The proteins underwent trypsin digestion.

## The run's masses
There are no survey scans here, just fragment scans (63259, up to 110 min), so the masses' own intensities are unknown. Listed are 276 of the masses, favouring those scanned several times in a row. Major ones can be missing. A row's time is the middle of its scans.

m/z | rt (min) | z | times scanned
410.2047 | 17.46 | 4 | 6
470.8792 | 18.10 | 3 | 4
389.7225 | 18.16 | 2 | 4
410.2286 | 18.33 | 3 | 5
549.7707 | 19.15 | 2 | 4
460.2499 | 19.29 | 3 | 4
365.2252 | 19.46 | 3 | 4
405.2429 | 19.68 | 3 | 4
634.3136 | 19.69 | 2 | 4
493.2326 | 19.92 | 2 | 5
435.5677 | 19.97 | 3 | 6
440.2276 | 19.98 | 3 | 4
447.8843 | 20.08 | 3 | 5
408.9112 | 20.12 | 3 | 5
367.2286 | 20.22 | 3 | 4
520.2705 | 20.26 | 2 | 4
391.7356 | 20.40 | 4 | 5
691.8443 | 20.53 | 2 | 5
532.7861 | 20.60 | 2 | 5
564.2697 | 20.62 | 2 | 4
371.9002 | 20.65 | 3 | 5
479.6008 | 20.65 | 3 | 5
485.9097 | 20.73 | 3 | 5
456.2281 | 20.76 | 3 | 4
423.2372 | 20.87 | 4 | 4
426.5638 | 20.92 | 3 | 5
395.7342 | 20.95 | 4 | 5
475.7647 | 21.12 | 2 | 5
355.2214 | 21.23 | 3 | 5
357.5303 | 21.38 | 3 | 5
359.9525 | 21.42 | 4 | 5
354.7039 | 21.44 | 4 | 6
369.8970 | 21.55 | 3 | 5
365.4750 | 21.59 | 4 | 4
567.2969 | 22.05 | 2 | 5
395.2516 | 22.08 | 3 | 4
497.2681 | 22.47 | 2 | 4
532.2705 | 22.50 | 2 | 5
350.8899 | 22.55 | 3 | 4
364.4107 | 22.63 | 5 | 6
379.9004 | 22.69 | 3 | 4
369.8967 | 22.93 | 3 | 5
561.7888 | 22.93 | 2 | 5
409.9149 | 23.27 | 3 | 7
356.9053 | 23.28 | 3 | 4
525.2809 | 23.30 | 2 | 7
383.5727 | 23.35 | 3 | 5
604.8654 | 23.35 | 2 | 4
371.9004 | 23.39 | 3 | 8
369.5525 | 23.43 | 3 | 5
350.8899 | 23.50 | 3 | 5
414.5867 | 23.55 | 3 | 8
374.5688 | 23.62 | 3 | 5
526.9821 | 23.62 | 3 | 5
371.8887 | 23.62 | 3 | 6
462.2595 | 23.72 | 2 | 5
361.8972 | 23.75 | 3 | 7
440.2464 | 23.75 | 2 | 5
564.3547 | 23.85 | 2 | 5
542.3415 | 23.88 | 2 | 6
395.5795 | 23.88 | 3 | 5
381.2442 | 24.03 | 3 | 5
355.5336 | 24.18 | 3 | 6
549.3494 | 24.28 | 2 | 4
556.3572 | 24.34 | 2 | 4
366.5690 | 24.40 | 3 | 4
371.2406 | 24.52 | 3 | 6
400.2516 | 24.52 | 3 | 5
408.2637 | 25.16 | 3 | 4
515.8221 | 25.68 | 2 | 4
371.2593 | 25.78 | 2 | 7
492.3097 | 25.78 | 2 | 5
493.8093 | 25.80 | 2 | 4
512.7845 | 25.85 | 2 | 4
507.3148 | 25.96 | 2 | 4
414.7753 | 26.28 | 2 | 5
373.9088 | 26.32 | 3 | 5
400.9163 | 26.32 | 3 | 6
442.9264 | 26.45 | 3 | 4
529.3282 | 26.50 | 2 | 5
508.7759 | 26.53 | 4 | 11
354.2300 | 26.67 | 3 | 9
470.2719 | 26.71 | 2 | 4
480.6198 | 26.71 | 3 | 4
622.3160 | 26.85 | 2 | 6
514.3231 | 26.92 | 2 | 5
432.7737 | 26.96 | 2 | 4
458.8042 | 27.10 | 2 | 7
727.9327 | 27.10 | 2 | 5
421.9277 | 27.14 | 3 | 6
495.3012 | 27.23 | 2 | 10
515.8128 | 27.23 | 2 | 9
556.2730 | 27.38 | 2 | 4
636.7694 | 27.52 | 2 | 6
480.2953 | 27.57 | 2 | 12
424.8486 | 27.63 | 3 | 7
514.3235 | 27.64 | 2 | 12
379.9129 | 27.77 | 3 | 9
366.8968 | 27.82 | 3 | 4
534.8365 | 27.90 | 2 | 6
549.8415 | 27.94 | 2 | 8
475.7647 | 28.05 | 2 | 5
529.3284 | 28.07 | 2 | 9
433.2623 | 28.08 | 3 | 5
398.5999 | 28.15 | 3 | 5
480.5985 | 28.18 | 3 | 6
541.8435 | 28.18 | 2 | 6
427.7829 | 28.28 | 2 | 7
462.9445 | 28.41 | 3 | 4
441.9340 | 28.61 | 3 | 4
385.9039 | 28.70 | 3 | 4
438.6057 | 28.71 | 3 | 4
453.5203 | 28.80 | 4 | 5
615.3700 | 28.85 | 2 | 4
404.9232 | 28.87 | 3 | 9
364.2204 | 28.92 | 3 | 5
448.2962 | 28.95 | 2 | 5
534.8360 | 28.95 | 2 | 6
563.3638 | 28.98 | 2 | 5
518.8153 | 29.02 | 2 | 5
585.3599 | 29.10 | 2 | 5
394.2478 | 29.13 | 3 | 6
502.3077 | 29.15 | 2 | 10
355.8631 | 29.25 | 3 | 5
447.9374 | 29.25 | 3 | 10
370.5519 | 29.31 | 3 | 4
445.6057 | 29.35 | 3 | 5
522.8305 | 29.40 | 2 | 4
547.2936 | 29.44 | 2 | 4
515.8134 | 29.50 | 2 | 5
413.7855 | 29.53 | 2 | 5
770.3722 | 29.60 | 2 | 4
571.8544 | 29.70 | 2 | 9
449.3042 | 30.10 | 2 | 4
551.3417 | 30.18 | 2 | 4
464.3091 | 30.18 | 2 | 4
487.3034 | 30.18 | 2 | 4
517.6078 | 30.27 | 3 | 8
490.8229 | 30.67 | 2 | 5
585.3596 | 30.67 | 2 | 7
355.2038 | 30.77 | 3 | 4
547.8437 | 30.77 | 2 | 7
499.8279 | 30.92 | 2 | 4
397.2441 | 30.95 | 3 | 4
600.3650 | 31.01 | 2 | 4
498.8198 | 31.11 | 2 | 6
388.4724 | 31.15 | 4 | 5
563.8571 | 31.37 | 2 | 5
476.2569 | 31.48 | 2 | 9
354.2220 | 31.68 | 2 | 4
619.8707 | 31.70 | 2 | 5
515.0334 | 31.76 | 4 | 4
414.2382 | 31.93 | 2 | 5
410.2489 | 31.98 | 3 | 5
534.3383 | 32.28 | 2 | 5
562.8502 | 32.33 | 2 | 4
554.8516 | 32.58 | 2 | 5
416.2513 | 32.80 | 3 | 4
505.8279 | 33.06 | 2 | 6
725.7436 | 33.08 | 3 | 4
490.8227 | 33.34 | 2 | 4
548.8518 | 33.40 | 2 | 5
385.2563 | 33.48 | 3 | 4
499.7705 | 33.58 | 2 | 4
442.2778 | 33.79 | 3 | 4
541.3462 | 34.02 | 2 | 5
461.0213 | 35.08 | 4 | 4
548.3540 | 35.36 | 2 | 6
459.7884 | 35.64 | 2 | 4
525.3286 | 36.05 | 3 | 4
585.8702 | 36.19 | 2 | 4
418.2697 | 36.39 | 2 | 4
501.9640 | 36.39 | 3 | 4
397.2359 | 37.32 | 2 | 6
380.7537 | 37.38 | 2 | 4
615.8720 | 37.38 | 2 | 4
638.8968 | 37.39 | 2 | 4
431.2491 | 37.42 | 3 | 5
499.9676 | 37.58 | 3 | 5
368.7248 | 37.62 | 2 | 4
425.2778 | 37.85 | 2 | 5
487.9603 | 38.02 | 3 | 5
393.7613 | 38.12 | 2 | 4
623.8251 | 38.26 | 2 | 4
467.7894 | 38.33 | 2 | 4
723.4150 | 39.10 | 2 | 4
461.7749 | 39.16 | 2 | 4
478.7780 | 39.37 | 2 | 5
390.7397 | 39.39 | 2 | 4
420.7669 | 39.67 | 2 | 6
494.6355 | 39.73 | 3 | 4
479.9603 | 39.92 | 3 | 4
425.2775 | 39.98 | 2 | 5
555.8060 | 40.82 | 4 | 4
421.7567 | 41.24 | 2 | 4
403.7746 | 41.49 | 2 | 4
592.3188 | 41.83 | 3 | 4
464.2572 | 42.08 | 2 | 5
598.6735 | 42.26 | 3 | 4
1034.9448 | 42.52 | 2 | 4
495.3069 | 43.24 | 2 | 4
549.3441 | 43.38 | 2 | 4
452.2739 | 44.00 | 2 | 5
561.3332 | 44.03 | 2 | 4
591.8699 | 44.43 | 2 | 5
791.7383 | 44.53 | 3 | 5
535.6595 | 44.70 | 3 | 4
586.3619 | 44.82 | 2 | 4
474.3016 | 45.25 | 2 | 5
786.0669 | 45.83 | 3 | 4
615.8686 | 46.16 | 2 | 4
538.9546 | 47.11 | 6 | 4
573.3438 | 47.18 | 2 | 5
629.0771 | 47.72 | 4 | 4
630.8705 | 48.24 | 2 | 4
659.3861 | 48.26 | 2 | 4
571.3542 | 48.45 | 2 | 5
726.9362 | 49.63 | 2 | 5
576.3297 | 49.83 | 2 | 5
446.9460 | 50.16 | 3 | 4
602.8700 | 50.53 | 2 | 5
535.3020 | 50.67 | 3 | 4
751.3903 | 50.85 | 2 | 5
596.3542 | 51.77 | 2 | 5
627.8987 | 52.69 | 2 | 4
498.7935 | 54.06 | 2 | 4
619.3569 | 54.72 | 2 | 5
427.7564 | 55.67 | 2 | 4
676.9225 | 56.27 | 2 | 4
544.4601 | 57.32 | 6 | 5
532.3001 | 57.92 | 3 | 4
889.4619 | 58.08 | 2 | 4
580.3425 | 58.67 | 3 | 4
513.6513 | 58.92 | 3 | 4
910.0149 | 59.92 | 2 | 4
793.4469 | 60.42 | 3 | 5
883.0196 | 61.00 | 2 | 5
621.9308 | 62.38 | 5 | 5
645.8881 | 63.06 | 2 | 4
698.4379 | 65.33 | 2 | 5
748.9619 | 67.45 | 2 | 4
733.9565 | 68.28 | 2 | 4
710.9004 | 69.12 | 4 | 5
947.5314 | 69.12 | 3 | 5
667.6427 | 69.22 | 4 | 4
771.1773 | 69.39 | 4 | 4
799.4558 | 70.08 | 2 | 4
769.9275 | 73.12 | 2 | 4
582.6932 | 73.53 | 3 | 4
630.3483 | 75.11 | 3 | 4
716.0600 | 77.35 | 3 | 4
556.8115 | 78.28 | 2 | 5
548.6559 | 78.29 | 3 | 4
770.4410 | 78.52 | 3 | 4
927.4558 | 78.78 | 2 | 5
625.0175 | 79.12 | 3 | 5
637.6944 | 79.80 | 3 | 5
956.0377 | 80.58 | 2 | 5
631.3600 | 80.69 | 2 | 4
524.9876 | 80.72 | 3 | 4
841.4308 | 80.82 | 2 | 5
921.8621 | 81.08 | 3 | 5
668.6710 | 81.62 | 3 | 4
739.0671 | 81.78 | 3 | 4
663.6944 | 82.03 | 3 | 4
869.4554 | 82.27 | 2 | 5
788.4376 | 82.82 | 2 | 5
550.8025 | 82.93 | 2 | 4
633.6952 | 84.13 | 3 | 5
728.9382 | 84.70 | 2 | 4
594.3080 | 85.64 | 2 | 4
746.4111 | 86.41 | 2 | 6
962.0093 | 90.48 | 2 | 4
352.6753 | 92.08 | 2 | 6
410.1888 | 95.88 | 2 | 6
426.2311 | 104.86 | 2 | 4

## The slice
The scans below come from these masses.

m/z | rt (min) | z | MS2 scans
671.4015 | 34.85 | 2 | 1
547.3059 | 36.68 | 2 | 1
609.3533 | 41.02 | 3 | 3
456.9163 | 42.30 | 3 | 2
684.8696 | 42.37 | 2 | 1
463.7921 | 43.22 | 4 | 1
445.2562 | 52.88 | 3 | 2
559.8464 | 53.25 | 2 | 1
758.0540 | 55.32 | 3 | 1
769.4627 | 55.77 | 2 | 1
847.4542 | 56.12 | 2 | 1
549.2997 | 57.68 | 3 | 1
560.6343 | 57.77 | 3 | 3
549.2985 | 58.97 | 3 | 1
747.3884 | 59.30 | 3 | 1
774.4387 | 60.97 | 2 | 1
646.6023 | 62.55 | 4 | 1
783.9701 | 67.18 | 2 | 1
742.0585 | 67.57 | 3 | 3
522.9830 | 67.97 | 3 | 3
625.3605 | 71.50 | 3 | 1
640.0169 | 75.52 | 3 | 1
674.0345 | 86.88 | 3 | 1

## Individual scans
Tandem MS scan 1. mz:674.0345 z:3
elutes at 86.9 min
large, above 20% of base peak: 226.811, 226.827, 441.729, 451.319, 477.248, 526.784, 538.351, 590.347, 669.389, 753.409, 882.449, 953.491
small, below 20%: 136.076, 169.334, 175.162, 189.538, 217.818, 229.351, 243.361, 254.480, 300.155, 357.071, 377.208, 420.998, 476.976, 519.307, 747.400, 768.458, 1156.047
Matches:
1) [TMTpro]-VDAYEAVEAVMSK[TMTpro] (very strong)
Labelled peaks: 953.491 [b6], 538.351 [y2], 753.409 [b4], 669.389 [y3], 882.449 [b5], 451.319 [y1], 590.347 [b3], 768.458 [y4], 136.076 [Imm-Y], 519.307 [b2], 300.155 [EAV internal]

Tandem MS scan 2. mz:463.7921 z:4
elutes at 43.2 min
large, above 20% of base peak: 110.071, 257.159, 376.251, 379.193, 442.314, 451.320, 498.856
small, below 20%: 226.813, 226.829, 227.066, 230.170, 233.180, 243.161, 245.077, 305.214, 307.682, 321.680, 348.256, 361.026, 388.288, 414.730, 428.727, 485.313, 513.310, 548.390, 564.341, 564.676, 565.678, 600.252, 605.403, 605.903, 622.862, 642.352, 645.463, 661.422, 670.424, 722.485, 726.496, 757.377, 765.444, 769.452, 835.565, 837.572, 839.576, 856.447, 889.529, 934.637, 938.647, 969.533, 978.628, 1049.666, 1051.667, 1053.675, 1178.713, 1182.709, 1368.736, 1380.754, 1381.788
Matches:
1) [TMTpro]-AHEDVIK[TMTpro]K[TMTpro] (weak)
2) [TMTpro]-AHEDVLK[TMTpro]K[TMTpro] (weak)
Labelled peaks, taking the likeliest candidate: 379.193 [b4++], 376.251 [b1], 442.314 [y2++], 110.071 [Imm-H], 498.856 [y3++], 257.159 [b2++], 451.320 [y1], 513.310 [b2], 605.903 [y5++], 548.390 [y4++], 321.680 [b3++], 428.727 [b5++], 757.377 [b4], 670.424 [y6++], 305.214 [whole tag], 348.256 [a1], 485.313 [a2], 856.447 [b5], 642.352 [b3], 245.077 [ED internal], 969.533 [b6], 227.066 [ED-H2O internal], 645.463 [VIK[TMTpro] internal], 661.422 [y6-H2O++]

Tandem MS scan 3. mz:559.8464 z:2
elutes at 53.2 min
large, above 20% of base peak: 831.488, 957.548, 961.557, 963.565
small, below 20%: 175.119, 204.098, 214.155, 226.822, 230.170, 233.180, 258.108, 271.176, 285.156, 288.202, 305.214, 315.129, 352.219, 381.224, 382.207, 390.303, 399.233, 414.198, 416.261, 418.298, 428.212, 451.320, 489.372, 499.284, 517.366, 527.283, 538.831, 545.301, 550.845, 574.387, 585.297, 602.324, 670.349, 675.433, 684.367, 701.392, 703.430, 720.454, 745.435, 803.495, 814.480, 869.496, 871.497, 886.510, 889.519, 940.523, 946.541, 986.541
Matches:
1) [TMTpro]-LVGEQLR (very strong)
Labelled peaks: 831.488 [b5], 703.430 [b4], 175.119 [y1], 418.298 [b1], 416.261 [y3], 517.366 [b2], 701.392 [y6], 574.387 [b3], 602.324 [y5], 271.176 [y2-NH3], 315.129 [GEQ internal], 390.303 [a1], 803.495 [a5], 305.214 [whole tag], 414.198 [VGEQ internal], 399.233 [y3-NH3], 675.433 [a4], 684.367 [y6-NH3], 585.297 [y5-NH3], 288.202 [y2], 550.845 [prec-H2O++], 489.372 [a2], 428.212 [GEQL internal], 545.301 [y4]

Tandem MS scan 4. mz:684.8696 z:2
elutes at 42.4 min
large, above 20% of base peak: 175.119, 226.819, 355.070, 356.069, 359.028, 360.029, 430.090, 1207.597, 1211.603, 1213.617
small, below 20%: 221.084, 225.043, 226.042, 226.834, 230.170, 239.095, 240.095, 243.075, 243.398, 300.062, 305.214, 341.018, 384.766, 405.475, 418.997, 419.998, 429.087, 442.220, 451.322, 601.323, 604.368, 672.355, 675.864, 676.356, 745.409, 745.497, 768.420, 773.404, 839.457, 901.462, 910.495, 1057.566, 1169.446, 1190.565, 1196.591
Matches:
1) [TMTpro]-YQTAAAFHR (very strong)
Labelled peaks: 175.119 [y1], 910.495 [b6], 901.462 [y8], 1057.566 [b7], 839.457 [b5], 676.356 [prec-NH3++], 442.220 [y3-NH3], 601.323 [y5], 773.404 [y7], 672.355 [y6], 305.214 [whole tag], 675.864 [prec-H2O++], 768.420 [b4]

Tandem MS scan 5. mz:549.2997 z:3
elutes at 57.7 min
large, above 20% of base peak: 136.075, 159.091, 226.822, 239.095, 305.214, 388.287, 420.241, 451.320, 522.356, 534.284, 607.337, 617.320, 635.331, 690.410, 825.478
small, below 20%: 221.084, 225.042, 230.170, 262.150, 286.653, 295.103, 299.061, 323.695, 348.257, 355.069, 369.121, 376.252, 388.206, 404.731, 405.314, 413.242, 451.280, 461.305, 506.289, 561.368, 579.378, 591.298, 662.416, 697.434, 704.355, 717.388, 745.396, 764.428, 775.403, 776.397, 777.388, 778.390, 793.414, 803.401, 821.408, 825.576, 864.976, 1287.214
Matches:
1) [TMTpro]-DNTWYT[Dehydrated]GAK[TMTpro] (strong)
Labelled peaks: 159.091 [Imm-W], 635.331 [b3], 534.284 [b2], 451.320 [y1], 136.075 [Imm-Y], 825.478 [y5], 607.337 [a3], 420.241 [b1], 522.356 [y2], 305.214 [whole tag], 617.320 [b3-H2O], 793.414 [a4], 579.378 [y3], 821.408 [b4], 662.416 [y4], 413.242 [y5++], 561.368 [y3-H2O], 803.401 [b4-H2O], 404.731 [y5-NH3++]

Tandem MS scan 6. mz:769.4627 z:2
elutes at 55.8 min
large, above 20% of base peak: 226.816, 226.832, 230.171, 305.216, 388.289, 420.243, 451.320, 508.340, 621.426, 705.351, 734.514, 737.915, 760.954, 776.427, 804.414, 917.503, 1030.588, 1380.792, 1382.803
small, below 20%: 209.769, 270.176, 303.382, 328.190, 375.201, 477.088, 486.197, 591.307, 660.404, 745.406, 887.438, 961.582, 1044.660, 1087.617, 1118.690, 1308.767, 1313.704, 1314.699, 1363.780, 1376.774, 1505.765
Matches:
1) [TMTpro]-DGNNVIIGK[TMTpro] (very strong)
Labelled peaks: 508.340 [y2], 917.503 [b6], 804.414 [b5], 1030.588 [b7], 621.426 [y3], 451.320 [y1], 705.351 [b4], 420.243 [b1], 305.216 [whole tag], 734.514 [y4], 776.427 [a5], 760.954 [prec-NH3++], 1087.617 [b8], 591.307 [b3], 1118.690 [y8]

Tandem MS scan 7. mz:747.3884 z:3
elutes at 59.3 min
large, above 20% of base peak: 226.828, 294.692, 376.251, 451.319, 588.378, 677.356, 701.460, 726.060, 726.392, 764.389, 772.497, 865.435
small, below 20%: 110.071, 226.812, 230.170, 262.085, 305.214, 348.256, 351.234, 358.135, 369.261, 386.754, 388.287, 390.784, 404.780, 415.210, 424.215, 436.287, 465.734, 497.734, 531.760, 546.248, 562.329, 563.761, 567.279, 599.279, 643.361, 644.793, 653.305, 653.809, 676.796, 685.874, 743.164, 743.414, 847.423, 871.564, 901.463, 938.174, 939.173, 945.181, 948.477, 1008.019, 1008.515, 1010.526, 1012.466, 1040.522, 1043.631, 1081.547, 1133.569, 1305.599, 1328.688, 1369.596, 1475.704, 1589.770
Matches:
1) [TMTpro]-AWDSTM[Oxidation]NAGDVALHK[TMTpro] (very strong)
Labelled peaks: 588.378 [y2], 451.319 [y1], 294.692 [y2++], 726.392 [prec-CH4SO+++ isotope], 677.356 [b3], 701.460 [y3], 772.497 [y4], 376.251 [b1], 865.435 [b5], 726.060 [prec-CH4SO+++], 764.389 [b4], 351.234 [y3++], 110.071 [Imm-H], 305.214 [whole tag], 436.287 [y5++], 1012.466 [b6], 847.423 [b5-H2O], 871.564 [y5], 562.329 [b2], 386.754 [y4++], 1305.599 [b10-CH4SO], 358.135 [NAGD internal], 948.477 [b6-CH4SO], 1369.596 [b10], 262.085 [M[Oxidation]N internal], 1475.704 [b12-CH4SO], 348.256 [a1]

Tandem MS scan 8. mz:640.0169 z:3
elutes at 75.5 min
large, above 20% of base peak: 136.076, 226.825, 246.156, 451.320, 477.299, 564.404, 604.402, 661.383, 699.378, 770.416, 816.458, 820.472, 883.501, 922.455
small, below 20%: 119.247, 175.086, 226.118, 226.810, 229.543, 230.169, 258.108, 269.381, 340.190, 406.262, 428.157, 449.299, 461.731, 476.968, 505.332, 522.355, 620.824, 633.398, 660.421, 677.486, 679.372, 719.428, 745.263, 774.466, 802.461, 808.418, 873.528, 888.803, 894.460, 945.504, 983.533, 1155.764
Matches: no peptide assigned

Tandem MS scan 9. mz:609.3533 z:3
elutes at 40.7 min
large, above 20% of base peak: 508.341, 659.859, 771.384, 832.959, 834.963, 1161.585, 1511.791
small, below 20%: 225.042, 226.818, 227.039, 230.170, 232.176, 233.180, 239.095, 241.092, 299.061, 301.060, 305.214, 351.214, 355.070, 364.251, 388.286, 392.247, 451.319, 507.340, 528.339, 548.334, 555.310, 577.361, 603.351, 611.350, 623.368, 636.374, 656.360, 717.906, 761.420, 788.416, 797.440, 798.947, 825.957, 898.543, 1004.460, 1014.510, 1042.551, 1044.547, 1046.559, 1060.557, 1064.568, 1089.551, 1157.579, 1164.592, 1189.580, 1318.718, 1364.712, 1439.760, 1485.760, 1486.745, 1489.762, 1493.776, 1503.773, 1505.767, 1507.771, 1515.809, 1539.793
Matches:
1) [TMTpro]-SYTDK[TMTpro]N[Deamidated]GK[TMTpro] (very strong)
Labelled peaks: 508.341 [y2], 659.859 [b6++], 771.384 [b4], 623.368 [y3], 528.339 [y4++], 305.214 [whole tag], 392.247 [b1], 451.319 [y1], 636.374 [y6++], 555.310 [b2], 603.351 [prec-H2O+++], 656.360 [b3], 717.906 [y7++], 1318.718 [b6], 364.251 [a1]

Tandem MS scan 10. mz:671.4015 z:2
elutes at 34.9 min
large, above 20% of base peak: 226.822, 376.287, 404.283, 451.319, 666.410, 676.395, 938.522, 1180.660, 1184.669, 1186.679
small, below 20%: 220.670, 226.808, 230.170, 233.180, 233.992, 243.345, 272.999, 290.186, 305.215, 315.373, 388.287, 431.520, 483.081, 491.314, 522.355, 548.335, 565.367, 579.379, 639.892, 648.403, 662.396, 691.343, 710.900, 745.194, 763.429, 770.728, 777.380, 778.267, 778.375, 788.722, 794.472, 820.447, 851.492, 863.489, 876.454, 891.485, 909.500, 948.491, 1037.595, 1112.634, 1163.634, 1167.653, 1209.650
Matches:
1) [TMTpro]-VSGQSGAK[TMTpro] (very strong)
Labelled peaks: 404.283 [b1], 938.522 [y7], 666.410 [y4], 451.319 [y1], 376.287 [a1], 676.395 [b4], 579.379 [y3], 305.215 [whole tag], 491.314 [b2], 522.355 [y2], 851.492 [y6], 763.429 [b5], 891.485 [b7], 548.335 [b3], 662.396 [prec-H2O++], 820.447 [b6], 863.489 [a7], 648.403 [y4-H2O], 794.472 [y5]

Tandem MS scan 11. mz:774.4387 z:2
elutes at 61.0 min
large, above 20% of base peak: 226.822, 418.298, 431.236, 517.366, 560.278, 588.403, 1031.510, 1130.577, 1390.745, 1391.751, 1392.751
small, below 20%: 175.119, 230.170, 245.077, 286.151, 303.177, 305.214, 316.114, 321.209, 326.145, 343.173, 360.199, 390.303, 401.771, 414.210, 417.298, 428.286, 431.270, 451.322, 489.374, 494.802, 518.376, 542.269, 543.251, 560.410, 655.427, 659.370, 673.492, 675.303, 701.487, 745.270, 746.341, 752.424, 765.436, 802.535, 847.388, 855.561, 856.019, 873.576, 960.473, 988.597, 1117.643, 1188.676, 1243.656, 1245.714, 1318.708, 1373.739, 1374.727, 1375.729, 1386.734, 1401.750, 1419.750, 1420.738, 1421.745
Matches:
1) [TMTpro]-IVAITADEAGQR (very strong)
Labelled peaks: 560.278 [y5], 418.298 [b1], 1130.577 [y11], 431.236 [y4], 588.403 [b3], 1031.510 [y10], 517.366 [b2], 701.487 [b4], 390.303 [a1], 847.388 [y8], 988.597 [b7], 305.214 [whole tag], 960.473 [y9], 175.119 [y1], 802.535 [b5], 746.341 [y7], 1117.643 [b8], 675.303 [y6], 765.436 [prec-H2O++], 542.269 [y5-H2O], 343.173 [y3-NH3], 414.210 [y4-NH3], 286.151 [y2-NH3], 360.199 [y3], 1188.676 [b9], 873.576 [b6], 543.251 [y5-NH3], 560.410 [a3], 855.561 [b6-H2O], 489.374 [a2], 673.492 [a4], 245.077 [DE internal], 303.177 [y2], 316.114 [ADE internal]

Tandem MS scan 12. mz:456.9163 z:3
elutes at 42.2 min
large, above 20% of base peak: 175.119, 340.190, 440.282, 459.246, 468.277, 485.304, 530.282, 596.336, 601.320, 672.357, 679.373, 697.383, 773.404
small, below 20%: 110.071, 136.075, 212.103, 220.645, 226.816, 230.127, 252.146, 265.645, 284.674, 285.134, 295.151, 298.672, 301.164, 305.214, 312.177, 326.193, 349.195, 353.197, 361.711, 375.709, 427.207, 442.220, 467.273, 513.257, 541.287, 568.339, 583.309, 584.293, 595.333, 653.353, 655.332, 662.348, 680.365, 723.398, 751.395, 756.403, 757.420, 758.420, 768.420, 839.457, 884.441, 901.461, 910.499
Same neutral mass as scan 4, in a different charge state and at about the same time. Recurring here: scan 4's b4, b5, b6, y1, y5, y6, y7 and y8.
Matches:
1) [TMTpro]-YQTAAAFHR (very strong)
Labelled peaks: 468.277 [b1], 601.320 [y5], 596.336 [b2], 530.282 [y4], 672.357 [y6], 459.246 [y3], 679.373 [b3-H2O], 175.119 [y1], 697.383 [b3], 773.404 [y7], 440.282 [a1], 305.214 [whole tag], 312.177 [y2], 295.151 [y2-NH3], 110.071 [Imm-H], 301.164 [y5++], 584.293 [y5-NH3], 442.220 [y3-NH3], 768.420 [b4], 136.075 [Imm-Y], 265.645 [y4++], 285.134 [FH internal], 568.339 [a2], 230.127 [y3++], 513.257 [y4-NH3], 751.395 [b4-NH3], 655.332 [y6-NH3], 427.207 [AAFH internal], 839.457 [b5], 910.499 [b6], 884.441 [y8-NH3], 901.461 [y8]

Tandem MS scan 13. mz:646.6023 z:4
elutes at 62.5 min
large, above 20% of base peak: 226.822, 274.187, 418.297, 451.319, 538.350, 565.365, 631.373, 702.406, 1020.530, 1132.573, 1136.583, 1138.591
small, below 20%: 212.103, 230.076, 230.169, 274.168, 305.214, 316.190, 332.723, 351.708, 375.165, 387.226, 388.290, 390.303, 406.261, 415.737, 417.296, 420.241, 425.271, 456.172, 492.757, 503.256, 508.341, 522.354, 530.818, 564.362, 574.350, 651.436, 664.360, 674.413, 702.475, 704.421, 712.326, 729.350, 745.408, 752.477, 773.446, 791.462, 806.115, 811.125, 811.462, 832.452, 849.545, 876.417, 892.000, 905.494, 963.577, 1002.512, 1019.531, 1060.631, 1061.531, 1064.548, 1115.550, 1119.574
Matches:
1) [TMTpro]-TPAGAAGGDLSGTYPNPTISK[TMTpro] (very strong)
Labelled peaks: 631.373 [b4], 538.350 [y2], 702.406 [b5], 451.319 [y1], 849.545 [y5], 406.261 [b1], 1002.512 [b9], 651.436 [y3], 425.271 [y5++], 305.214 [whole tag], 574.350 [b3], 773.446 [b6], 1060.631 [y7], 530.818 [y7++], 752.477 [y4], 674.413 [a5], 963.577 [y6], 230.076 [GGD internal], 375.165 [YPN internal]
Probably mixed in: [TMTpro]-LFPENDVR, 2+, precursor 647.36. Ions: 274.187 [y2], 503.256 [y4], 565.365 [b2], 729.350 [y6], 791.462 [b4], 876.417 [y7], 1020.530 [b6]

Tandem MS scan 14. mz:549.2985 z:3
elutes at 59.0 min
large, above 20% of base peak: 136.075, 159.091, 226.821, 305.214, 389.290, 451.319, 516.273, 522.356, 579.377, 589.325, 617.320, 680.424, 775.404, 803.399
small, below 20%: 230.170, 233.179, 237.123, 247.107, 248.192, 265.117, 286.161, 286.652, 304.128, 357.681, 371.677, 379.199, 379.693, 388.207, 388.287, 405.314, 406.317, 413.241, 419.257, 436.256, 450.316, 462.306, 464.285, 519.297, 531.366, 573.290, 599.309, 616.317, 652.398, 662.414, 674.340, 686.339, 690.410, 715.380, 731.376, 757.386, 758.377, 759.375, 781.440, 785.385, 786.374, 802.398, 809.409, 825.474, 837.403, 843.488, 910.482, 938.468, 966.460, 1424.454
Same precursor as scan 5. A modification may sit on another residue here, which would move the fragments between the two sites. The peaks in common include scan 5's y1, y2 and y3.
Matches:
1) [TMTpro]-D[Dehydrated]NTWYTGAK[TMTpro] (strong)
Labelled peaks: 617.320 [b3], 451.319 [y1], 579.377 [y3], 136.075 [Imm-Y], 159.091 [Imm-W], 803.399 [b4], 680.424 [y4], 589.325 [a3], 775.404 [a4], 522.356 [y2], 516.273 [b2], 305.214 [whole tag], 599.309 [b3-H2O], 843.488 [y5], 825.474 [y5-H2O], 785.385 [b4-H2O], 966.460 [b5], 237.123 [YT-CO internal], 265.117 [YT internal], 413.241 [y5-H2O++], 938.468 [a5], 247.107 [YT-H2O internal], 662.414 [y4-H2O], 786.374 [b4-NH3]

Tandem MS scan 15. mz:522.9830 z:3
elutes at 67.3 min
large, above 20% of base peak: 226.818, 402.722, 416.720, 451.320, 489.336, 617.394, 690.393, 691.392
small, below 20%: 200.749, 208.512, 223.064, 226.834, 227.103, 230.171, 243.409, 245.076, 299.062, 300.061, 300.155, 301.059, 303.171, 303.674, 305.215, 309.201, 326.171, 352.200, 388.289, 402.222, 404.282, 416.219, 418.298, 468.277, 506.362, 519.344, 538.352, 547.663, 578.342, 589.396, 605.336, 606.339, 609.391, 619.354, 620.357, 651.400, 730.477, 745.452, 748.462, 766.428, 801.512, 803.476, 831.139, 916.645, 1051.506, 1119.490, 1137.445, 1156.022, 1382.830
Matches:
1) [TMTpro]-LAQLADEAK[TMTpro] (very strong)
Labelled peaks: 617.394 [b3], 451.320 [y1], 489.336 [b2], 418.298 [b1], 766.428 [y4], 730.477 [b4], 305.215 [whole tag], 651.400 [y3], 300.155 [LAD internal], 801.512 [b5], 589.396 [a3]

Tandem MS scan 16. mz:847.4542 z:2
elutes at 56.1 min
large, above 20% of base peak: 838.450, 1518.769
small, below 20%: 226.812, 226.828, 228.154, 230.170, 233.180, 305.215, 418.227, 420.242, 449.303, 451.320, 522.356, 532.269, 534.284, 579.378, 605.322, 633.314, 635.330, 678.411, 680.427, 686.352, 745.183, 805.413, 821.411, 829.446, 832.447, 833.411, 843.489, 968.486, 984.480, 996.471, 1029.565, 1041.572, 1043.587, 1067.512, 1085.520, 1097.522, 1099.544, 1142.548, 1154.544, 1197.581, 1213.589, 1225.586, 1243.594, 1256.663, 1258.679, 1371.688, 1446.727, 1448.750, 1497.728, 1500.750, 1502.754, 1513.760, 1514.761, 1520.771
Matches: no confident match

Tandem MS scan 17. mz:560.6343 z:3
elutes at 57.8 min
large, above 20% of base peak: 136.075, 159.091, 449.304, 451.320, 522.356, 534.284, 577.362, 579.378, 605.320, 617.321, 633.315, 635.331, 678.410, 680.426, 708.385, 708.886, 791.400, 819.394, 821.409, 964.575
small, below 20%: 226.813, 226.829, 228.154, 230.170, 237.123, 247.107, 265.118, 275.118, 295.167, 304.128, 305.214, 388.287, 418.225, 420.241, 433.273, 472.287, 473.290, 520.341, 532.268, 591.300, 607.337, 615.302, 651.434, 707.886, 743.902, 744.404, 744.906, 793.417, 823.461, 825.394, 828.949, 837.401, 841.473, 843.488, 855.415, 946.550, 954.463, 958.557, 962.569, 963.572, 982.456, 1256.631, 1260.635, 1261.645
Compared with scan 5, the neutral mass is about 34.00 Da heavier. Recurring here: that scan's b1, b2, b3, y1, y2 and y3.
Matches:
1) [TMTpro]-DNTW[Oxidation]YTGAK[TMTpro] (strong)
Labelled peaks: 451.320 [y1], 635.331 [b3], 159.091 [Imm-W], 579.378 [y3], 136.075 [Imm-Y], 680.426 [y4], 522.356 [y2], 819.394 [b4-H2O], 534.284 [b2], 617.321 [b3-H2O], 607.337 [a3], 420.241 [b1], 305.214 [whole tag], 843.488 [y5], 837.401 [b4], 237.123 [YT-CO internal], 982.456 [b5-H2O], 265.118 [YT internal], 247.107 [YT-H2O internal], 304.128 [TW[Oxidation] internal]

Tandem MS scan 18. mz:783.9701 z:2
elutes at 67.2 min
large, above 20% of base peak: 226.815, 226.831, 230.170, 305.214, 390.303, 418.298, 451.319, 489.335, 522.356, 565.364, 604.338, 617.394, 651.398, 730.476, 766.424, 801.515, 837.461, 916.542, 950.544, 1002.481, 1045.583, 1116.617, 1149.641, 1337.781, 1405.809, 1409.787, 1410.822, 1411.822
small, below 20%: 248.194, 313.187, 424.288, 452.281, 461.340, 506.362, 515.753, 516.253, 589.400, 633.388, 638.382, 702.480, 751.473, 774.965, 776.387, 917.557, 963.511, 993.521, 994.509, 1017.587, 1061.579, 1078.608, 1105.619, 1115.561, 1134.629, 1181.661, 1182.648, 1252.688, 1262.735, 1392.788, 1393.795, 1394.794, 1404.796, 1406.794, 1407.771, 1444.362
The same neutral mass as scan 15, at another charge and at about the same time. The peaks in common include that scan's b1, b2, b3, b4, b5, y1, y3 and y4.
Matches:
1) [TMTpro]-LAQLADEAK[TMTpro] (very strong)
Labelled peaks: 418.298 [b1], 617.394 [b3], 451.319 [y1], 916.542 [b6], 489.335 [b2], 837.461 [y5], 730.476 [b4], 651.398 [y3], 766.424 [y4], 390.303 [a1], 1149.641 [y8], 305.214 [whole tag], 1045.583 [b7], 801.515 [b5], 522.356 [y2], 950.544 [y6], 1116.617 [b8], 1078.608 [y7], 774.965 [prec-H2O++], 633.388 [y3-H2O], 589.400 [a3], 1061.579 [y7-NH3], 1017.587 [a7], 702.480 [a4], 313.187 [AQL internal], 461.340 [a2]

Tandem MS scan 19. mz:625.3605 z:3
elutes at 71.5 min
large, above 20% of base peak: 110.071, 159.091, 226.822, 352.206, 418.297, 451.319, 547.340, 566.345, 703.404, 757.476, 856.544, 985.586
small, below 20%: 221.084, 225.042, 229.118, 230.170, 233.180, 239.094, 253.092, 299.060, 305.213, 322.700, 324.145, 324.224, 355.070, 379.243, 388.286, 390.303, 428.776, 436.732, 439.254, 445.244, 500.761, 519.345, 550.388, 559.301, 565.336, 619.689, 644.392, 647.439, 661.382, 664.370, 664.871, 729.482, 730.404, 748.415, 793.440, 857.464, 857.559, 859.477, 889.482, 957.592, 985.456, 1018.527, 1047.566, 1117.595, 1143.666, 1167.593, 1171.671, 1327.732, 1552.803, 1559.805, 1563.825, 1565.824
Matches:
1) [TMTpro]-IEPIVEWHDK[TMTpro] (very strong)
Labelled peaks: 547.340 [b2], 566.345 [y2], 451.319 [y1], 757.476 [b4], 352.206 [y3++], 703.404 [y3], 985.586 [b6], 159.091 [Imm-W], 418.297 [b1], 856.544 [b5], 110.071 [Imm-H], 889.482 [y4], 436.732 [y4-NH3++], 305.213 [whole tag], 729.482 [a4], 644.392 [b3], 445.244 [y4++], 1018.527 [y5], 324.145 [WH internal], 390.303 [a1], 253.092 [HD internal], 1327.732 [y8], 1171.671 [b7], 619.689 [prec-NH3+++], 1117.595 [y6], 229.118 [VE internal], 439.254 [EPIV internal], 664.370 [y8++], 500.761 [y5-H2O++], 957.592 [a6], 1143.666 [a7], 519.345 [a2], 559.301 [y6++]

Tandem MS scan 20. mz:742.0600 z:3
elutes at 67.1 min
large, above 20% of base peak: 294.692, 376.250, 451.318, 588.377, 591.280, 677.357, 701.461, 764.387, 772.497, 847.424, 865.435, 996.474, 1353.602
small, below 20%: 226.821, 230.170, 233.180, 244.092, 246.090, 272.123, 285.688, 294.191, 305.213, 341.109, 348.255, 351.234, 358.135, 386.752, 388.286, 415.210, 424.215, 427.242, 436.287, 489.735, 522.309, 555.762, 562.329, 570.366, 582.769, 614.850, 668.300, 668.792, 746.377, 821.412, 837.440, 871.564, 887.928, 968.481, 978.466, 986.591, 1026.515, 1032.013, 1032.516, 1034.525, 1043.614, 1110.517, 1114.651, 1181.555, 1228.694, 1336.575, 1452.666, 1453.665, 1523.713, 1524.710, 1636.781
Compared with scan 7, this peptide measures about 15.99 Da lighter. Recurring here: that scan's y2, y2++, y3, y3++, y4, y4++, y5 and y5++. Moved by the same mass: scan 7's b6 to 996.474, b10 to 1353.602.
Matches:
1) [TMTpro]-AWDSTMNAGDVALHK[TMTpro] (very strong)
Labelled peaks: 588.377 [y2], 451.318 [y1], 294.692 [y2++], 865.435 [b5], 677.357 [b3], 701.461 [y3], 772.497 [y4], 996.474 [b6], 376.250 [b1], 1353.602 [b10], 847.424 [b5-H2O], 764.387 [b4], 386.752 [y4++], 351.234 [y3++], 562.329 [b2], 305.213 [whole tag], 1110.517 [b7], 358.135 [NAGD internal], 436.287 [y5++], 1043.614 [y7], 871.564 [y5], 746.377 [b4-H2O], 1524.710 [b12 isotope], 1523.713 [b12], 1181.555 [b8], 1114.651 [y8], 978.466 [b6-H2O], 1228.694 [y9], 348.255 [a1], 246.090 [MN internal], 1453.665 [b11 isotope], 837.440 [a5], 570.366 [y2-H2O], 1452.666 [b11], 1636.781 [b13], 1336.575 [b10-NH3], 244.092 [AGD internal], 522.309 [y7++], 986.591 [y6], 968.481 [a6], 614.850 [y9++], 272.123 [GDV internal]

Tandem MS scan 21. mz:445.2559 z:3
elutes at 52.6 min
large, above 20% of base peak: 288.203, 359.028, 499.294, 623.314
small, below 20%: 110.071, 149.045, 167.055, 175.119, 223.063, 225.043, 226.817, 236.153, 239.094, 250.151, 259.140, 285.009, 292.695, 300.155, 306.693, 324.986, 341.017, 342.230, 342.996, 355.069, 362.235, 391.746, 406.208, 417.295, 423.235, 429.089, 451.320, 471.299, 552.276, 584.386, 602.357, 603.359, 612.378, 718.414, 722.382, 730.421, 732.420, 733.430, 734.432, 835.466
Matches:
1) [TMTpro]-GHLVAEFTR (very strong)
Labelled peaks: 499.294 [b2], 623.314 [y5], 722.382 [y6], 250.151 [b2++], 362.235 [b1], 175.119 [y1], 471.299 [a2], 110.071 [Imm-H], 835.466 [y7], 423.235 [y3], 306.693 [b3++], 552.276 [y4], 259.140 [y2-NH3], 612.378 [b3], 406.208 [y3-NH3], 300.155 [VAE internal], 584.386 [a3], 391.746 [b5++]

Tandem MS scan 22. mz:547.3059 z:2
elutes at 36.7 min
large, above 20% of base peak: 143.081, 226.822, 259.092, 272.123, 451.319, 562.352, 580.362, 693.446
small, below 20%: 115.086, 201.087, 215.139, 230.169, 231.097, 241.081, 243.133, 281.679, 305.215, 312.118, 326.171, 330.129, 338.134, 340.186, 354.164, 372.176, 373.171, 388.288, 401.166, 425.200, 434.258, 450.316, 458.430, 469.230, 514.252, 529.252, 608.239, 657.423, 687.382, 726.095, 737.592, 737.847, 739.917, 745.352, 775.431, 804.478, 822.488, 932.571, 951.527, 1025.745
Matches:
1) AAEELEK[TMTpro] (very strong)
Labelled peaks: 580.362 [y2], 451.319 [y1], 693.446 [y3], 143.081 [b2], 259.092 [EE internal], 562.352 [y2-H2O], 272.123 [b3], 822.488 [y4], 401.166 [b4], 330.129 [AEE internal], 241.081 [EE-H2O internal], 115.086 [a2], 201.087 [AE internal], 354.164 [EEL-H2O internal], 243.133 [EL internal], 231.097 [EE-CO internal], 804.478 [y4-H2O], 305.215 [whole tag], 373.171 [a4], 215.139 [EL-CO internal], 312.118 [AEE-H2O internal], 372.176 [EEL internal], 514.252 [b5], 951.527 [y5]

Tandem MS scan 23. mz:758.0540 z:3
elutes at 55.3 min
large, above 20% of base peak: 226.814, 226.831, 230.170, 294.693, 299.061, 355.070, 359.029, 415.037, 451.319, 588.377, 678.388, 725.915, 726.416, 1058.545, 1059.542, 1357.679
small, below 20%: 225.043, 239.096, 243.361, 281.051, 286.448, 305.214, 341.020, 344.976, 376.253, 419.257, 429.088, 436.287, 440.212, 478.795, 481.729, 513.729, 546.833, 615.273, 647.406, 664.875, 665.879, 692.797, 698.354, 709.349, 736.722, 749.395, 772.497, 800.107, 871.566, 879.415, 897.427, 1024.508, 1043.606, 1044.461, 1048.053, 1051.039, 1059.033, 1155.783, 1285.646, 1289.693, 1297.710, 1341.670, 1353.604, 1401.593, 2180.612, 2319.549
Relative to scan 7, this peptide measures about 32.00 Da heavier. The peaks in common include that scan's b1, y1, y2, y2++, y4, y5 and y5++. Shifted by that mass: scan 7's b3 to 709.349, b5 to 897.427, b6 to 1044.461, b10 to 1401.593.
Matches:
1) [TMTpro]-AW[Dioxidation]DSTM[Oxidation]NAGDVALHK[TMTpro] (strong)
Labelled peaks: 451.319 [y1], 588.377 [y2], 294.693 [y2++], 305.214 [whole tag], 736.722 [prec-CH4SO+++], 897.427 [b5], 772.497 [y4], 709.349 [b3], 1043.606 [y7], 871.566 [y5], 879.415 [b5-H2O], 1401.593 [b10], 1044.461 [b6], 376.253 [b1], 436.287 [y5++]

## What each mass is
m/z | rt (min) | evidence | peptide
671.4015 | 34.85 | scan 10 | [TMTpro]-VSGQSGAK[TMTpro]
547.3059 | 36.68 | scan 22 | AAEELEK[TMTpro]
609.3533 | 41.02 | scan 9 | [TMTpro]-SYTDK[TMTpro]N[Deamidated]GK[TMTpro]
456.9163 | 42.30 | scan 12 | [TMTpro]-YQTAAAFHR
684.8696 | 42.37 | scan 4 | [TMTpro]-YQTAAAFHR
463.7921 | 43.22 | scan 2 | [TMTpro]-AHEDVIK[TMTpro]K[TMTpro] (I or L uncertain)
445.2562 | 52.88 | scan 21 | [TMTpro]-GHLVAEFTR
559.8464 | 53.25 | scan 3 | [TMTpro]-LVGEQLR
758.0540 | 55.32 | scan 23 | [TMTpro]-AW[Dioxidation]DSTM[Oxidation]NAGDVALHK[TMTpro]
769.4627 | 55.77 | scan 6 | [TMTpro]-DGNNVIIGK[TMTpro]
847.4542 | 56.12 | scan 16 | no label
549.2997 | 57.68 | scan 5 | [TMTpro]-DNTWYT[Dehydrated]GAK[TMTpro]
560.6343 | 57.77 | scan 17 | [TMTpro]-DNTW[Oxidation]YTGAK[TMTpro]
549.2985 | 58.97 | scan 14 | [TMTpro]-D[Dehydrated]NTWYTGAK[TMTpro]
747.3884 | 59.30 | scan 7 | [TMTpro]-AWDSTM[Oxidation]NAGDVALHK[TMTpro]
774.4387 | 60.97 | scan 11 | [TMTpro]-IVAITADEAGQR
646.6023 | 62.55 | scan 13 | [TMTpro]-TPAGAAGGDLSGTYPNPTISK[TMTpro]
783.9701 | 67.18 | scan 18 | [TMTpro]-LAQLADEAK[TMTpro]
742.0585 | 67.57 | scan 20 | [TMTpro]-AWDSTMNAGDVALHK[TMTpro]
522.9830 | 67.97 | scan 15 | [TMTpro]-LAQLADEAK[TMTpro]
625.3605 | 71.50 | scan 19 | [TMTpro]-IEPIVEWHDK[TMTpro]
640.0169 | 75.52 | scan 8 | no label
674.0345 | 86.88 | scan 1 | [TMTpro]-VDAYEAVEAVMSK[TMTpro]